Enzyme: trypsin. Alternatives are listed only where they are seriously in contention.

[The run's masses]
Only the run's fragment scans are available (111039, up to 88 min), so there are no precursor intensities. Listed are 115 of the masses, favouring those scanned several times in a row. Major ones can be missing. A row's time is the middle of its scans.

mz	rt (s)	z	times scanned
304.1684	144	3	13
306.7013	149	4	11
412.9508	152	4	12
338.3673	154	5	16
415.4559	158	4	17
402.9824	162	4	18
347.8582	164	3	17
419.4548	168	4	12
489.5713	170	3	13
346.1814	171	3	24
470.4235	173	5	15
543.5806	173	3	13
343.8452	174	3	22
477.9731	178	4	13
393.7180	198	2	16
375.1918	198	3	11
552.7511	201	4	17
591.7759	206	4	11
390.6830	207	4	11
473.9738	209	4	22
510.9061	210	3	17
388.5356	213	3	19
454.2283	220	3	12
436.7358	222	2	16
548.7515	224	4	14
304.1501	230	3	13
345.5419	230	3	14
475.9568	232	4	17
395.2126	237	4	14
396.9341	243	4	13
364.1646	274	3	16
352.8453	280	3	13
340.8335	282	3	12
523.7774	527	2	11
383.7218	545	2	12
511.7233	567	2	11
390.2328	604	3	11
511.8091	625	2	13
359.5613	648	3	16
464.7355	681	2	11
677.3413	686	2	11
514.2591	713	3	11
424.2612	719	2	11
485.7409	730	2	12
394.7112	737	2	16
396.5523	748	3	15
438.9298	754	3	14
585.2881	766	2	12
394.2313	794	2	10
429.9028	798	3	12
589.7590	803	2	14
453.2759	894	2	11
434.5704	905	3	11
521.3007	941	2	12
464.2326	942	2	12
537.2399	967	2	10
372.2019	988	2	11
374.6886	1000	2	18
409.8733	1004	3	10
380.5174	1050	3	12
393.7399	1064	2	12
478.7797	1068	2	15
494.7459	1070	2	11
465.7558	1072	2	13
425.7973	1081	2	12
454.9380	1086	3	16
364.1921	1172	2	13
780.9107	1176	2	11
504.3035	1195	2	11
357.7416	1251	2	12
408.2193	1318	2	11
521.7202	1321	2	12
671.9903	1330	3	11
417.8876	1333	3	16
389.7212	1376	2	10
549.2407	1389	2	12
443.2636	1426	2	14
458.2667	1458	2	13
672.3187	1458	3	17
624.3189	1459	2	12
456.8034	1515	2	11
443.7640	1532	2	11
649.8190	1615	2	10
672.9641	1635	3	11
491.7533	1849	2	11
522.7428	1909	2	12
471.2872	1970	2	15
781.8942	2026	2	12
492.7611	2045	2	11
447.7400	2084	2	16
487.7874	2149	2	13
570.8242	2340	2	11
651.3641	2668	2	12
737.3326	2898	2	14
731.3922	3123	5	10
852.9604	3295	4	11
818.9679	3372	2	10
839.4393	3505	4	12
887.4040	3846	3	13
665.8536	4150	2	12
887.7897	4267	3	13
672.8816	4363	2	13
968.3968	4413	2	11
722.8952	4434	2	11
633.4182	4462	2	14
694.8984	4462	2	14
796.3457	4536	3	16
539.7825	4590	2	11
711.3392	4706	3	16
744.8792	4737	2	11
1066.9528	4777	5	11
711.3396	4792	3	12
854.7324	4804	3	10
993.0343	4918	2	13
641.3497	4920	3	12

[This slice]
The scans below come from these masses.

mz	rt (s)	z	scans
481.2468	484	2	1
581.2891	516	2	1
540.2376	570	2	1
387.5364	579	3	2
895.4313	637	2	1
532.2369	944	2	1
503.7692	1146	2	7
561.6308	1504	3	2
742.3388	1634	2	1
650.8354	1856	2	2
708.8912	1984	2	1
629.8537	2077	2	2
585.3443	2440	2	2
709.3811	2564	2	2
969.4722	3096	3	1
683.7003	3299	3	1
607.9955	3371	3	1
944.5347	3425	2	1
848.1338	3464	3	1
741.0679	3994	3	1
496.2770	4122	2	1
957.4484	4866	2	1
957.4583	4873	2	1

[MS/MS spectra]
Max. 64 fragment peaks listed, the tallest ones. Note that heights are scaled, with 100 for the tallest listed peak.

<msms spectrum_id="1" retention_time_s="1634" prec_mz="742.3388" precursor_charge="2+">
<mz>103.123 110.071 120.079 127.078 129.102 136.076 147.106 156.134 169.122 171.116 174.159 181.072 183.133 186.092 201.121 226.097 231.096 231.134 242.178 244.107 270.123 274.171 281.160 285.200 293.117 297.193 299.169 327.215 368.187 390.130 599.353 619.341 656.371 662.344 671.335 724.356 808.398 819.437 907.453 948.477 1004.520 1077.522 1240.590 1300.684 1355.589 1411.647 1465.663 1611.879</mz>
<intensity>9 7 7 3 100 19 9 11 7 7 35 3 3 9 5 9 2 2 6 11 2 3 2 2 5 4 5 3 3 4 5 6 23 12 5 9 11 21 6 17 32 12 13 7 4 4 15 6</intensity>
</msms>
Identified fragments: Y immonium = 136.076; b3-NH3 = 390.130; y5 = 599.353; y6 = 656.371; y7 = 819.437; y8 = 948.477; y9 = 1077.522; y10 = 1240.590
Best hit: QDYEEYGPDIVR - confident, 99%

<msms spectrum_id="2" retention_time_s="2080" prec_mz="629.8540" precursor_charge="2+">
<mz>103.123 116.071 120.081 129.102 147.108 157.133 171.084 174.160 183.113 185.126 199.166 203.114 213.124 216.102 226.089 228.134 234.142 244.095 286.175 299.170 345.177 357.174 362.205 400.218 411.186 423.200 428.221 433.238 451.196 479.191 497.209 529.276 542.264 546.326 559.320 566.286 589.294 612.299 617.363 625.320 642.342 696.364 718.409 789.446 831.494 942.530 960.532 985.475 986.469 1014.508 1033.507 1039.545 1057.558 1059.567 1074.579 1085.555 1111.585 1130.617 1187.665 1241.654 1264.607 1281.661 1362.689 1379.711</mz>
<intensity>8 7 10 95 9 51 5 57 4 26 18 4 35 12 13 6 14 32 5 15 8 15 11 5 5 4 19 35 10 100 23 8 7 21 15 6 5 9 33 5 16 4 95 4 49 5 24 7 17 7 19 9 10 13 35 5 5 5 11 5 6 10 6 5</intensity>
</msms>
Identified fragments: y1-H2O = 129.102; a2 = 157.133; b2 = 185.126; LN internal = 228.134; y2 = 234.142; LTA internal = 286.175; b3 = 299.170; y3-NH3 = 345.177; LNE internal = 357.174; y3 = 362.205; a4 = 400.218; b4-NH3 = 411.186; b4 = 428.221; y4 = 433.238; y10-NH3^2 = 529.276; y5 = 546.326; y6 = 617.363; b6-NH3 = 625.320; b6 = 642.342; b7-NH3 = 696.364; y7 = 718.409; y8 = 831.494; y9-H2O = 942.530; y9 = 960.532; y10-NH3 = 1057.558; y10 = 1074.579; y11 = 1187.665
Best hit: ALNELTAIAQSK - confident, 99%

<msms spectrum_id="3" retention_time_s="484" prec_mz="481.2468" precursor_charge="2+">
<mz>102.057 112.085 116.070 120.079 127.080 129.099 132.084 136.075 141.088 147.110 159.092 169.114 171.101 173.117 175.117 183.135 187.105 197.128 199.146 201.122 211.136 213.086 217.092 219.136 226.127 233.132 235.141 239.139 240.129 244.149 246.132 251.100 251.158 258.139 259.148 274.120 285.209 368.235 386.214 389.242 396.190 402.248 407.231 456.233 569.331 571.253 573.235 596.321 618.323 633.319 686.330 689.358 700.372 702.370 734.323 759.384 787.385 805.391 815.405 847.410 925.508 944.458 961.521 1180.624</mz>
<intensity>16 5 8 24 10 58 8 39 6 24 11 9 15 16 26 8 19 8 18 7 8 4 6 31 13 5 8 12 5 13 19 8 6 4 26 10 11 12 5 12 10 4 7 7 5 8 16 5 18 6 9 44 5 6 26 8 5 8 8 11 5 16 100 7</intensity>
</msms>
Identified fragments: W immonium = 159.092; y1 = 175.117; b4 = 573.235; b5 = 686.330; a6 = 759.384; b6 = 787.385; y6 = 805.391
Best hit: RDWDITR - tentative, 45%

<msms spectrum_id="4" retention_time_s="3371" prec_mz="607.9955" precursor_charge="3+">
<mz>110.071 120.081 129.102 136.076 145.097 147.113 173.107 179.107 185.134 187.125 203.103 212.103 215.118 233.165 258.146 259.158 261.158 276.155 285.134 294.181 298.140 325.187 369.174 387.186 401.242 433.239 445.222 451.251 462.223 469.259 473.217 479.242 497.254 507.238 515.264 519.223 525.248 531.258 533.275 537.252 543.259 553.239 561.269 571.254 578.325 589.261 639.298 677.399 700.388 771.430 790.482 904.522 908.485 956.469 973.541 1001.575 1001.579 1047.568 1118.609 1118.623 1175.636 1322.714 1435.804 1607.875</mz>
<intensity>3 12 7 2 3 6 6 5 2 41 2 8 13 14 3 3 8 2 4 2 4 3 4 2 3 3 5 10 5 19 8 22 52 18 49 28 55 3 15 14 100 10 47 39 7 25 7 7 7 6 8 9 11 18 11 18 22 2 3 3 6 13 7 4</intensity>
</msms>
Identified fragments: H immonium = 110.071; F immonium = 120.081; y1-H2O = 129.102; y1 = 147.113; y2-H2O = 258.146; y2 = 276.155; b3-H2O = 298.140; b4-H2O = 369.174; b4 = 387.186; y6 = 700.388; y7 = 771.430; y8 = 908.485; y10 = 1118.623; y11 = 1175.636; y12 = 1322.714; y13 = 1435.804; y15 = 1607.875
Best hit: DVTAIFGPIHAPDVIEK - fairly confident, 90%

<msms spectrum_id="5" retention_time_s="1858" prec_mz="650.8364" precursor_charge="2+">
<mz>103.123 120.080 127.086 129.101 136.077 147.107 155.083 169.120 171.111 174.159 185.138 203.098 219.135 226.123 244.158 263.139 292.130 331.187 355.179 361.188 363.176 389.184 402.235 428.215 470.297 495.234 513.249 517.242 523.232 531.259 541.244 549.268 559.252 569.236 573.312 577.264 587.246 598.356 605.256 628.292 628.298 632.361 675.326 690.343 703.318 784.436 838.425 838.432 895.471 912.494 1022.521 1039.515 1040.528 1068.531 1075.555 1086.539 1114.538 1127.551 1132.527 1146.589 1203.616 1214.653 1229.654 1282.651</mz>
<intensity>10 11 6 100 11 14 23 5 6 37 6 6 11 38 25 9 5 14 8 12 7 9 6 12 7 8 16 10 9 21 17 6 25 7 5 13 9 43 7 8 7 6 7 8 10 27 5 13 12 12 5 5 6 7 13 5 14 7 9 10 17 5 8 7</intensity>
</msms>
Identified fragments: a2 = 127.086; y1-H2O = 129.101; Y immonium = 136.077; b2 = 155.083; b3 = 226.123; GAY internal = 292.130; a4 = 361.188; b4 = 389.184; y4 = 402.235; b5 = 517.242; y6 = 598.356; a6 = 675.326; b6 = 703.318; y7 = 784.436; y8-NH3 = 895.471; y8 = 912.494; b10-H2O = 1039.515; y9 = 1075.555; y10 = 1146.589; y11 = 1203.616
Best hit: PGAYQWPVASPK - confident, 99%

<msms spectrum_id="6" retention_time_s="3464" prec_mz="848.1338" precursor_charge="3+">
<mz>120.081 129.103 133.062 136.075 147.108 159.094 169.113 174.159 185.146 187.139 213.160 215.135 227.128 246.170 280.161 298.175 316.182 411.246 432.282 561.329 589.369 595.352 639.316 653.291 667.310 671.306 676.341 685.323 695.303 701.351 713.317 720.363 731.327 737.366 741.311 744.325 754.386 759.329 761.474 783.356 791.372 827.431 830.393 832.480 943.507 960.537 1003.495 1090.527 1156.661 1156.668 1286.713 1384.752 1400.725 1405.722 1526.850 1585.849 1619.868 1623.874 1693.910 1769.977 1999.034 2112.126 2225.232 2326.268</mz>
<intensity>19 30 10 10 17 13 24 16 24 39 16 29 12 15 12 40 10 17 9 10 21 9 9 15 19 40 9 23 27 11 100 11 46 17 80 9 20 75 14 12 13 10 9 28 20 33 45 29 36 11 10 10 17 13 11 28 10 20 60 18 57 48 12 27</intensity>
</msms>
Identified fragments: y1-H2O = 129.103; b3-H2O = 298.175; b3 = 316.182; y4 = 432.282; y5 = 561.329; b7-NH3 = 754.386; y8 = 832.480; y9-NH3 = 943.507; y9 = 960.537; y11 = 1156.661; b13 = 1384.752; y13 = 1400.725; y15 = 1585.849; y17 = 1769.977; y19 = 1999.034; y20 = 2112.126; y21 = 2225.232; y22 = 2326.268
Best hit: LTTLLNDALGKDEPVQASIESVVK isolated at M+2 - confident, 99%

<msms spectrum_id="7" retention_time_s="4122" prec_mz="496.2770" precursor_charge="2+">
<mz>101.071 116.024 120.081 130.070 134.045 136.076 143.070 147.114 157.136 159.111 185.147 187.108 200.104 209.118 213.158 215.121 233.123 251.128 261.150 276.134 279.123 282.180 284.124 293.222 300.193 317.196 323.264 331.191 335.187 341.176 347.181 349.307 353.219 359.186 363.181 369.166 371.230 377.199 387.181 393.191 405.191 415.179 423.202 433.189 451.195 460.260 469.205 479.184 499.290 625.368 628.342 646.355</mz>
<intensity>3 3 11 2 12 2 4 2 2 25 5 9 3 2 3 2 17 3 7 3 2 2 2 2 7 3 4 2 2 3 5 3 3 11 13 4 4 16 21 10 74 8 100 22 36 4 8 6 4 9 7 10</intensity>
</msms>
Identified fragments: Q immonium = 101.071; F immonium = 120.081; y1 = 134.045; a2 = 159.111; b2 = 187.108; b3-H2O = 282.180; b3 = 300.193; b4-H2O = 353.219; b4 = 371.230; b5 = 499.290; b6-H2O = 628.342; b6 = 646.355
Best hit: SVLAQFLVD - fairly confident, 85%

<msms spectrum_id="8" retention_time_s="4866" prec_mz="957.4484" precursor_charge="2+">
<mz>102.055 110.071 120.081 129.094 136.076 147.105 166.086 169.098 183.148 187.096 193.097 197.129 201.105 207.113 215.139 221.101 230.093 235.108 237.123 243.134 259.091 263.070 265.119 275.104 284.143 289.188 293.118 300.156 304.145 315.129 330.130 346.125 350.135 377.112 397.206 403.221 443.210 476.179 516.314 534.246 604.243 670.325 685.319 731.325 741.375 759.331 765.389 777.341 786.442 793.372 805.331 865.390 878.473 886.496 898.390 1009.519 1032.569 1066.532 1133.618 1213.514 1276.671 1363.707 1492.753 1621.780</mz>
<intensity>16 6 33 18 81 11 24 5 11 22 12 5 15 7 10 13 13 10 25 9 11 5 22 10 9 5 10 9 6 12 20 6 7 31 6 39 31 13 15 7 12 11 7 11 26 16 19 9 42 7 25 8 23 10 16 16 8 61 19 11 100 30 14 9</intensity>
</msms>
Identified fragments: a1 = 102.055; F immonium = 120.081; Y immonium = 136.076; a2 = 265.119; b2-H2O = 275.104; b2 = 293.118; EES internal = 346.125; y6 = 765.389; y7 = 878.473; y8 = 1009.519; y9 = 1066.532; y11 = 1276.671; y12 = 1363.707; y13 = 1492.753; y14 = 1621.780
Best hit: EYEESPIGMIQSFVER - confident, 99%

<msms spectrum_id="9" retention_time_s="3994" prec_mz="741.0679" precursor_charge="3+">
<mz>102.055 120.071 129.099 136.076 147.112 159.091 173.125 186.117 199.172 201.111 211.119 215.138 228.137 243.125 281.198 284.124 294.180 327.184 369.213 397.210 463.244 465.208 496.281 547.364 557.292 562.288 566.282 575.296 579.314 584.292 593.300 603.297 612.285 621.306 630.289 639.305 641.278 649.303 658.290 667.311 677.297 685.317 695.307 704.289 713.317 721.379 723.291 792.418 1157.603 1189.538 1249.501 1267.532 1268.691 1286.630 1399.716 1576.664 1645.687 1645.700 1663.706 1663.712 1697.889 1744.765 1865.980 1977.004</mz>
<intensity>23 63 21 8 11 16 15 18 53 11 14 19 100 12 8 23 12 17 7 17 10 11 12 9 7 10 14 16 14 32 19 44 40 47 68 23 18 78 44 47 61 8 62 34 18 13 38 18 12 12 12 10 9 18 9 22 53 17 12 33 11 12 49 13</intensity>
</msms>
Identified fragments: E immonium = 102.055; y1 = 147.112; y2 = 294.180; y5-NH3 = 562.288; y5 = 579.314; y7 = 721.379; y8 = 792.418; y11 = 1157.603; y12 = 1286.630; y13 = 1399.716; y16 = 1697.889; y18 = 1865.980; y19-H2O = 1977.004
Best hit: LLEPANALIEHDLAAAGVEFK - fairly confident, 90%

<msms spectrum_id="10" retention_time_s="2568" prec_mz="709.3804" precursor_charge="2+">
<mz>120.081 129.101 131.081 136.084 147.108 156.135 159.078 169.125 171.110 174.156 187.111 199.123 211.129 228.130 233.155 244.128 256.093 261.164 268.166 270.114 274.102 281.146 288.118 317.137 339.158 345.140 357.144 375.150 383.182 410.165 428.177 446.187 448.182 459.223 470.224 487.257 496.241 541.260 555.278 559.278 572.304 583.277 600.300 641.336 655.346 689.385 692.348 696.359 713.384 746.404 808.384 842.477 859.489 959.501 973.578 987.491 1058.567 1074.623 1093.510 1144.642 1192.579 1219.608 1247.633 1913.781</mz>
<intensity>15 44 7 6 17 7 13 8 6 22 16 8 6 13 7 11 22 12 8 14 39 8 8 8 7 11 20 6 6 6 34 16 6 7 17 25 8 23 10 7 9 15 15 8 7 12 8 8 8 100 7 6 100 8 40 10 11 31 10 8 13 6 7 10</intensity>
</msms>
Identified fragments: y1-H2O = 129.101; a2 = 131.081; b2 = 159.078; b3-H2O = 256.093; b3 = 274.102; DAT internal = 288.118; b4 = 345.140; SDAT internal = 375.150; b5-H2O = 428.177; b5 = 446.187; b6-H2O = 541.260; b6 = 559.278; y6 = 689.385; y7 = 746.404; y8-NH3 = 842.477; y8 = 859.489; y11 = 1144.642
Best hit: ASDATILGSDNLLK - confident, 99%

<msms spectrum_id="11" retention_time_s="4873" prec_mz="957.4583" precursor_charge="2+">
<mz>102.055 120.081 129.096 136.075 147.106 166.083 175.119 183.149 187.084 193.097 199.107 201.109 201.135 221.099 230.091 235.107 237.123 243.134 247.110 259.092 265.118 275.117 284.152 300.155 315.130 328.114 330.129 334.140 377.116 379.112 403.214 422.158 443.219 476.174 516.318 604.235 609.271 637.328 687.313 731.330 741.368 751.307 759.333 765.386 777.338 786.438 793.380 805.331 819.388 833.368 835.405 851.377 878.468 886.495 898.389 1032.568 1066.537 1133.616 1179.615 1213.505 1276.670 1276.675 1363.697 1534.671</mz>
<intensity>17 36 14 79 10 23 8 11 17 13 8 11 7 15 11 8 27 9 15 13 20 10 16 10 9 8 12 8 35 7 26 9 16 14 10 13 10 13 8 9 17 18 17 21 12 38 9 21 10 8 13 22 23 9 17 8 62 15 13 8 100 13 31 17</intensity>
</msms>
The same precursor as scan 8 and at about the same time. Shared peaks include that scan's y6, y7, y9, y11 and y12.
Identified fragments: a1 = 102.055; F immonium = 120.081; Y immonium = 136.075; y1 = 175.119; a2 = 265.118; b3 = 422.158; y5 = 637.328; y6 = 765.386; y7 = 878.468; y9 = 1066.537; y10 = 1179.615; y11 = 1276.670; y12 = 1363.697
Best hit: EYEESPIGMIQSFVER - fairly confident, 90%

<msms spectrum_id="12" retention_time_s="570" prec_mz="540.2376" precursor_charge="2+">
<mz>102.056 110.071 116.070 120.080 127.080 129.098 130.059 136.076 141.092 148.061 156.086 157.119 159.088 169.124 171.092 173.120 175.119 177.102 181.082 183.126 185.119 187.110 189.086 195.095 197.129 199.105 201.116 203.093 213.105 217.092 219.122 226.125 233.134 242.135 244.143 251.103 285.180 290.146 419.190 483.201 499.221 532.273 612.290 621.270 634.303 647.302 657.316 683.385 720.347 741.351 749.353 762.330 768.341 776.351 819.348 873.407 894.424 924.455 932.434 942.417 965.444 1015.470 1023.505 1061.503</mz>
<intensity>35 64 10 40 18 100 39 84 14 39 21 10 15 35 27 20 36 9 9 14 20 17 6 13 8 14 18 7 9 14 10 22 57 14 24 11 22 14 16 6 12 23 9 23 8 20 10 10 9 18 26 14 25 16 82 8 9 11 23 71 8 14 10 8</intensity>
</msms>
Identified fragments: E immonium = 102.056; y1 = 175.119; b2-CH4SO = 197.129; a2 = 233.134; y2 = 290.146; y3 = 419.190; y4 = 532.273; y5 = 647.302; y6 = 762.330; y7 = 819.348; y8 = 932.434
Best hit: M(ox)LGDDIEDR - confident, 99%

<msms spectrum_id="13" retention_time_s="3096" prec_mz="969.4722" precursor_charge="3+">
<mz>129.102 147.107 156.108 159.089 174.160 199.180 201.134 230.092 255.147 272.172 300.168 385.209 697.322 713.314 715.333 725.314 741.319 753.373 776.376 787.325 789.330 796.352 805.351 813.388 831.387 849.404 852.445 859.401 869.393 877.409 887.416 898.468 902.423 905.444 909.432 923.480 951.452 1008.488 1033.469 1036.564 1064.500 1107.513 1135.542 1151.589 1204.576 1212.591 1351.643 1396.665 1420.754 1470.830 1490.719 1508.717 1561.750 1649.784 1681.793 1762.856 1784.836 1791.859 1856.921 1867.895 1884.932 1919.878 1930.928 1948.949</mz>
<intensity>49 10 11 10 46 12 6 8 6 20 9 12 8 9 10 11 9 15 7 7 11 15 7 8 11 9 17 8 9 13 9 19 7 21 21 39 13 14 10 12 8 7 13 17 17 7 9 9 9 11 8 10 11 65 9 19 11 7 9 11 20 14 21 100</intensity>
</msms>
Identified fragments: y1-H2O = 129.102; y6 = 725.314; y7 = 796.352; y8 = 909.432; y9 = 1008.488; y11 = 1212.591; y13 = 1396.665; b14-H2O = 1490.719; b14 = 1508.717
Best hit: TAQLIEALHAESDEPSGFVIANDADYK isolated at M+2 - tentative, 60%

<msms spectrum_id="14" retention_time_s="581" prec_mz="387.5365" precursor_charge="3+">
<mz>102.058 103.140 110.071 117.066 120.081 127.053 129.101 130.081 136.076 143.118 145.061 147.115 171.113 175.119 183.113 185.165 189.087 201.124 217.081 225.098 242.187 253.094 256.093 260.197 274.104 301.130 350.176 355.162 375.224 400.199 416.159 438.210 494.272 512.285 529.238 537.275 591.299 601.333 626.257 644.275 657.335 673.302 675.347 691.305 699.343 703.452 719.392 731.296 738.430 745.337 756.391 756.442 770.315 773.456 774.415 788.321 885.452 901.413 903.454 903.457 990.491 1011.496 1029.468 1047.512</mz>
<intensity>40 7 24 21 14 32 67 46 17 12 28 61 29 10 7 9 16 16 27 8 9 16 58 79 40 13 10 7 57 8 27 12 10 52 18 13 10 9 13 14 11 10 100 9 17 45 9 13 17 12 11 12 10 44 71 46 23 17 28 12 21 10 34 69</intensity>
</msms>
Identified fragments: H immonium = 110.071; y1-H2O = 129.101; Y immonium = 136.076; y1 = 147.115; a2 = 201.124; y2-H2O = 242.187; y2 = 260.197; y3 = 375.224; YHD internal = 416.159; y4-H2O = 494.272; y4 = 512.285; YHDL internal = 529.238; y5-H2O = 657.335; y5 = 675.347; b7 = 901.413; y8 = 1047.512
Best hit: IDEKYHDLK - fairly confident, 95%

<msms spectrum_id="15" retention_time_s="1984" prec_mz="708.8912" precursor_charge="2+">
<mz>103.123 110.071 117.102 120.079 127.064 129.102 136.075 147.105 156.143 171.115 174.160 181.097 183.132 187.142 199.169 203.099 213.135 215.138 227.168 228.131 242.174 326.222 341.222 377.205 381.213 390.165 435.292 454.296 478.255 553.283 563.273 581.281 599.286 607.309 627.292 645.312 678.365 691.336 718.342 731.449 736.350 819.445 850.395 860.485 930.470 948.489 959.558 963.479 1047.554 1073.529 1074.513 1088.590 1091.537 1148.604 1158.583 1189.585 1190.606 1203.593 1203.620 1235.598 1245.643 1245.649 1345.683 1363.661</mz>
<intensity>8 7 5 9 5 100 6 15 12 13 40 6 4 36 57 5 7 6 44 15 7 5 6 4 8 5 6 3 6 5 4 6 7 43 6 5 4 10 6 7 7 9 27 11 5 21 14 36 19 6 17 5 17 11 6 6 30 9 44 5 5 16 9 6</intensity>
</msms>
Identified fragments: y1-H2O = 129.102; Y immonium = 136.075; y3 = 381.213; PEY internal = 390.165; y5 = 607.309; y6-H2O = 718.342; y6 = 736.350; y7 = 850.395; y8 = 963.479; y9-H2O = 1073.529; y9-NH3 = 1074.513; y9 = 1091.537; y10 = 1190.606
Best hit: IIVQLNEPEYAK - confident, 99%

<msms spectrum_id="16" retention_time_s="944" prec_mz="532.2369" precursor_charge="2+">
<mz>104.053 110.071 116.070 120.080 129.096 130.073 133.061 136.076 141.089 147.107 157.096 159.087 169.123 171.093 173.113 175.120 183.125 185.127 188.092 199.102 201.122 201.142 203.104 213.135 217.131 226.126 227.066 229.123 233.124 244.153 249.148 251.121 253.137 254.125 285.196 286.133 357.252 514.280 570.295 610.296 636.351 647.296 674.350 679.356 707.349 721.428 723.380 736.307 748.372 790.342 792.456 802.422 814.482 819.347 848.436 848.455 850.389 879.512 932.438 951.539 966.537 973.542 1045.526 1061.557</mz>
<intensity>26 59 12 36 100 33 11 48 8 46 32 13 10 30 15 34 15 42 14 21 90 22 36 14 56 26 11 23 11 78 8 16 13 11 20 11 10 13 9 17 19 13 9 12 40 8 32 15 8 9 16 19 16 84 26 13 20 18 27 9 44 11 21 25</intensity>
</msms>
Compared with scan 12, the neutral mass is about 16.00 Da lighter. The peaks in common include that scan's y1, y5, y7 and y8.
Identified fragments: M immonium = 104.053; y1 = 175.120; y5 = 647.296; y7 = 819.347; y8 = 932.438
Best hit: MLGDDIEDR - fairly confident, 90%

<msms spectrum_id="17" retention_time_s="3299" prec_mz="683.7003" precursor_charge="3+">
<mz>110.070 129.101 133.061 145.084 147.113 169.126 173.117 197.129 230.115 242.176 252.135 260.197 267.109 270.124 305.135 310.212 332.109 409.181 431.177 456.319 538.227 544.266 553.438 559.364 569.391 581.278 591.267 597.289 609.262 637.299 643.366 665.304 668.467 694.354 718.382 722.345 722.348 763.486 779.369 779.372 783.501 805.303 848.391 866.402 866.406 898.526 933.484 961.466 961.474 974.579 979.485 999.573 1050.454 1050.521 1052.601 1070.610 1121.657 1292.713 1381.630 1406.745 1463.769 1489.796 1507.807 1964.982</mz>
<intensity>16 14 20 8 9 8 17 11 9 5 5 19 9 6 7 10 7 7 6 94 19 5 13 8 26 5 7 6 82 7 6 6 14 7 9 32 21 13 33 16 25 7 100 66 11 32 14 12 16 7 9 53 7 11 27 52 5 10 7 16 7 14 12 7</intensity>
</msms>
Identified fragments: H immonium = 110.070; y1-H2O = 129.101; y1 = 147.113; PV internal = 197.129; y2 = 260.197; b2 = 267.109; b6^2 = 305.135; VLP internal = 310.212; TDD internal = 332.109; b4 = 409.181; TDDV internal = 431.177; y4 = 456.319; b5 = 538.227; b6 = 609.262; y6 = 668.467; a7 = 694.354; b7 = 722.348; b8 = 779.369; y7 = 783.501; b9-H2O = 848.391; b9 = 866.402; y8 = 898.526; b10-H2O = 961.474; b10 = 979.485; y9 = 999.573; b11 = 1050.521; y10-H2O = 1052.601; y10 = 1070.610; b14 = 1381.630
Best hit: HEAAEALGSIATDDVLPVLK - confident, 99%

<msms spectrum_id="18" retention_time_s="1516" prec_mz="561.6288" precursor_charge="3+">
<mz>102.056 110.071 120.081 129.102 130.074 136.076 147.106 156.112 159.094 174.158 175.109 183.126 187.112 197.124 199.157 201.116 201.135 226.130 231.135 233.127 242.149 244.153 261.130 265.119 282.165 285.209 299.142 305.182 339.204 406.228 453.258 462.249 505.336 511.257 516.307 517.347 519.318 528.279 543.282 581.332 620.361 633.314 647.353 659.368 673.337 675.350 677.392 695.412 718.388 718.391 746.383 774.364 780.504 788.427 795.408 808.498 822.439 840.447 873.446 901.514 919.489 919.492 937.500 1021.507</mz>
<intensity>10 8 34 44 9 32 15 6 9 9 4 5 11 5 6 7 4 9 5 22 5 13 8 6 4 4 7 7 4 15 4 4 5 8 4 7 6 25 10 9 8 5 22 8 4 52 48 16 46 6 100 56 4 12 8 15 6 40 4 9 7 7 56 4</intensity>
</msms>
Identified fragments: E immonium = 102.056; F immonium = 120.081; y1-H2O = 129.102; Y immonium = 136.076; y3 = 305.182; y4 = 406.228; b4-NH3 = 511.257; y5 = 519.318; b4 = 528.279; y6 = 620.361; a5 = 647.353; y7-H2O = 659.368; b5 = 675.350; a6 = 718.388; b6 = 746.383; y8-H2O = 822.439; y8 = 840.447; y9-H2O = 919.489; y9 = 937.500
Best hit: LREEFAPYGTITSAK - confident, 99%

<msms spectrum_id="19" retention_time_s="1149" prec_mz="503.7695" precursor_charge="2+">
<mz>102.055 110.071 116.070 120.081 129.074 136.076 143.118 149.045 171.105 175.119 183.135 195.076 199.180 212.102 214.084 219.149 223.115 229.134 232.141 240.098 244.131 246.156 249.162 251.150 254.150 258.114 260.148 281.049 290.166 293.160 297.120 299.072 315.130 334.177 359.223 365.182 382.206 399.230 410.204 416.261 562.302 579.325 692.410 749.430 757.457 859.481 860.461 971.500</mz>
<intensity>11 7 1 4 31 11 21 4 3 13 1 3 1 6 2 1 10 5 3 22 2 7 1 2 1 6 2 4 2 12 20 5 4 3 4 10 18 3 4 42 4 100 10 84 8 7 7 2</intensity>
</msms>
Identified fragments: a1 = 102.055; Y immonium = 136.076; y1 = 175.119; b2-H2O = 240.098; y2 = 246.156; y5^2 = 290.166; b3-H2O = 297.120; b3 = 315.130; GIY internal = 334.177; b4-H2O = 410.204; y4 = 416.261; y5-NH3 = 562.302; y5 = 579.325; y6 = 692.410; y7 = 749.430; y8-NH3 = 860.461
Best hit: EQGIYGLAR - confident, 99%

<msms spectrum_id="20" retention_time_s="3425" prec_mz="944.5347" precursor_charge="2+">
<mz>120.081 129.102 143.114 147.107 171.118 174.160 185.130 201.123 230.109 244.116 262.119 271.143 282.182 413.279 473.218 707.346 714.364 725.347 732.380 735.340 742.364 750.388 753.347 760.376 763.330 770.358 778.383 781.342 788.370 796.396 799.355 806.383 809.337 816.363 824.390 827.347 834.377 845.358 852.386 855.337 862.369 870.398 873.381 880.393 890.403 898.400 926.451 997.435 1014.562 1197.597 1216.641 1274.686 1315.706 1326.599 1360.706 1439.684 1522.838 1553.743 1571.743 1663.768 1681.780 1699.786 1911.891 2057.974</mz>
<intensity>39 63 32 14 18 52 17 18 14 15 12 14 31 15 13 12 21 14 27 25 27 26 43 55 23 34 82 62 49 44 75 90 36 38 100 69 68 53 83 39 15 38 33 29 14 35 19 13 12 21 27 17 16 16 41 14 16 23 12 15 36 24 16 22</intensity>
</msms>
Identified fragments: y1-H2O = 129.102; b2 = 201.123; b3-H2O = 282.182; b4 = 413.279; y12 = 1216.641; y14 = 1360.706
Best hit: VTVLISGSGSNLQALIDAK isolated at M+2 - tentative, 60%

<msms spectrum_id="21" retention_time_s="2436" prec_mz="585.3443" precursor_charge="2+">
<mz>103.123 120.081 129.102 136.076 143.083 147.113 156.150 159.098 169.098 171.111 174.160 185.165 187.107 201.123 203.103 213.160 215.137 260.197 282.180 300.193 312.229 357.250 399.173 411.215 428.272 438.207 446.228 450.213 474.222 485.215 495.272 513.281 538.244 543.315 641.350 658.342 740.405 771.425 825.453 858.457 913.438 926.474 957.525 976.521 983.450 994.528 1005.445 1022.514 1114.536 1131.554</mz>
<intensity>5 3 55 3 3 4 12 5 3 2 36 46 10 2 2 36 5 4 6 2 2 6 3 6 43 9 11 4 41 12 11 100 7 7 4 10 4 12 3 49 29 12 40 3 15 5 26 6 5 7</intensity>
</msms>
Identified fragments: y1-H2O = 129.102; y1 = 147.113; a2 = 185.165; b2 = 213.160; y2 = 260.197; PAL internal = 282.180; LVS internal = 300.193; b3 = 312.229; y5 = 543.315; y6 = 658.342; y7 = 771.425; y8 = 858.457; y9 = 957.525
Best hit: VLVSLDDPALK - confident, 98%

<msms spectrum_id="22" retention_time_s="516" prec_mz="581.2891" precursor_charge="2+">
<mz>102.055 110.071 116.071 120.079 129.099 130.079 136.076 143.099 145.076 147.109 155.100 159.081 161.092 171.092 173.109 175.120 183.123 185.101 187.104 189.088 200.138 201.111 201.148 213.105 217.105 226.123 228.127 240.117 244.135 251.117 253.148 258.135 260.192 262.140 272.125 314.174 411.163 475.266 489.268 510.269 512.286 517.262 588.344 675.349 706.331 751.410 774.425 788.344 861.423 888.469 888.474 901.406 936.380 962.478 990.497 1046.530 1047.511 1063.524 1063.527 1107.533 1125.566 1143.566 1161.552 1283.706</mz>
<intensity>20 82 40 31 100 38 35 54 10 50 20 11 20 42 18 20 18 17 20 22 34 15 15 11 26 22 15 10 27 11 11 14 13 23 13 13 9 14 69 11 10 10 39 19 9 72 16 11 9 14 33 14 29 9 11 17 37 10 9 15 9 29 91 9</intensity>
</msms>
Identified fragments: H immonium = 110.071; Y immonium = 136.076; y1 = 175.120; b4 = 411.163; y4 = 475.266; y5 = 588.344; y6 = 751.410; y7 = 888.469; y9 = 1046.530
Best hit: DGTHYLSNVR - fairly confident, 90%

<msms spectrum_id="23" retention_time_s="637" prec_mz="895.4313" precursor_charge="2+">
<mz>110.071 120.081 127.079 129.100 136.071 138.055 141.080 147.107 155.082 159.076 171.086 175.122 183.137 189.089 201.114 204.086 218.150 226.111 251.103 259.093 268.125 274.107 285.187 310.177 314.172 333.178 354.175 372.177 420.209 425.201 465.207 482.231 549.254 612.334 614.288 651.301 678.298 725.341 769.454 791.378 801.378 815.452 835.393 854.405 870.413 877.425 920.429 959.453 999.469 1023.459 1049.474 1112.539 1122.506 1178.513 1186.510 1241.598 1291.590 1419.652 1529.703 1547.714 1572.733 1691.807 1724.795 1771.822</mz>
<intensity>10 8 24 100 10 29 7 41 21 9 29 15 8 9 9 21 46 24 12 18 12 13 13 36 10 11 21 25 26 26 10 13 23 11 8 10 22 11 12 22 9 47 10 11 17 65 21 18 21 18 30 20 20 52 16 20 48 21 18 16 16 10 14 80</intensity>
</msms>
Identified fragments: y2 = 218.150; y3 = 333.178; b3-NH3 = 354.175; LEE internal = 372.177; y4 = 420.209; b4-NH3 = 482.231; y5 = 549.254; b5 = 612.334; y6 = 678.298; y7 = 791.378; y8 = 920.429; b8 = 999.469; y9 = 1049.474; b9 = 1112.539; y10 = 1178.513; b10 = 1241.598; y11 = 1291.590; y12 = 1419.652; y13-H2O = 1529.703; y13 = 1547.714; b13 = 1572.733
Best hit: KNQQLEEELEESDAK - fairly confident, 90%

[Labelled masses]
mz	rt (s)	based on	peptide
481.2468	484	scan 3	RDWDITR (only a guess)
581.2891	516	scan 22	DGTHYLSNVR
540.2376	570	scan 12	M(ox)LGDDIEDR
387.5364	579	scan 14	IDEKYHDLK
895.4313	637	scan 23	KNQQLEEELEESDAK
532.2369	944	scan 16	MLGDDIEDR
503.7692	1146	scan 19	EQGIYGLAR
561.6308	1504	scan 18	LREEFAPYGTITSAK
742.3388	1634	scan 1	QDYEEYGPDIVR
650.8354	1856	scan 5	PGAYQWPVASPK
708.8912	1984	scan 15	IIVQLNEPEYAK
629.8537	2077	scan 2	ALNELTAIAQSK
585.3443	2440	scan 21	VLVSLDDPALK
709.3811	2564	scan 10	ASDATILGSDNLLK
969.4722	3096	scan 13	TAQLIEALHAESDEPSGFVIANDADYK isolated at M+2 (uncertain)
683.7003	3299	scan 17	HEAAEALGSIATDDVLPVLK
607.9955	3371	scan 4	DVTAIFGPIHAPDVIEK
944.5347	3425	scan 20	VTVLISGSGSNLQALIDAK isolated at M+2 (uncertain)
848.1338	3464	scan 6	LTTLLNDALGKDEPVQASIESVVK isolated at M+2
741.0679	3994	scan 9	LLEPANALIEHDLAAAGVEFK
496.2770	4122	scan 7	SVLAQFLVD
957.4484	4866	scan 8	EYEESPIGMIQSFVER
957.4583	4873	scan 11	EYEESPIGMIQSFVER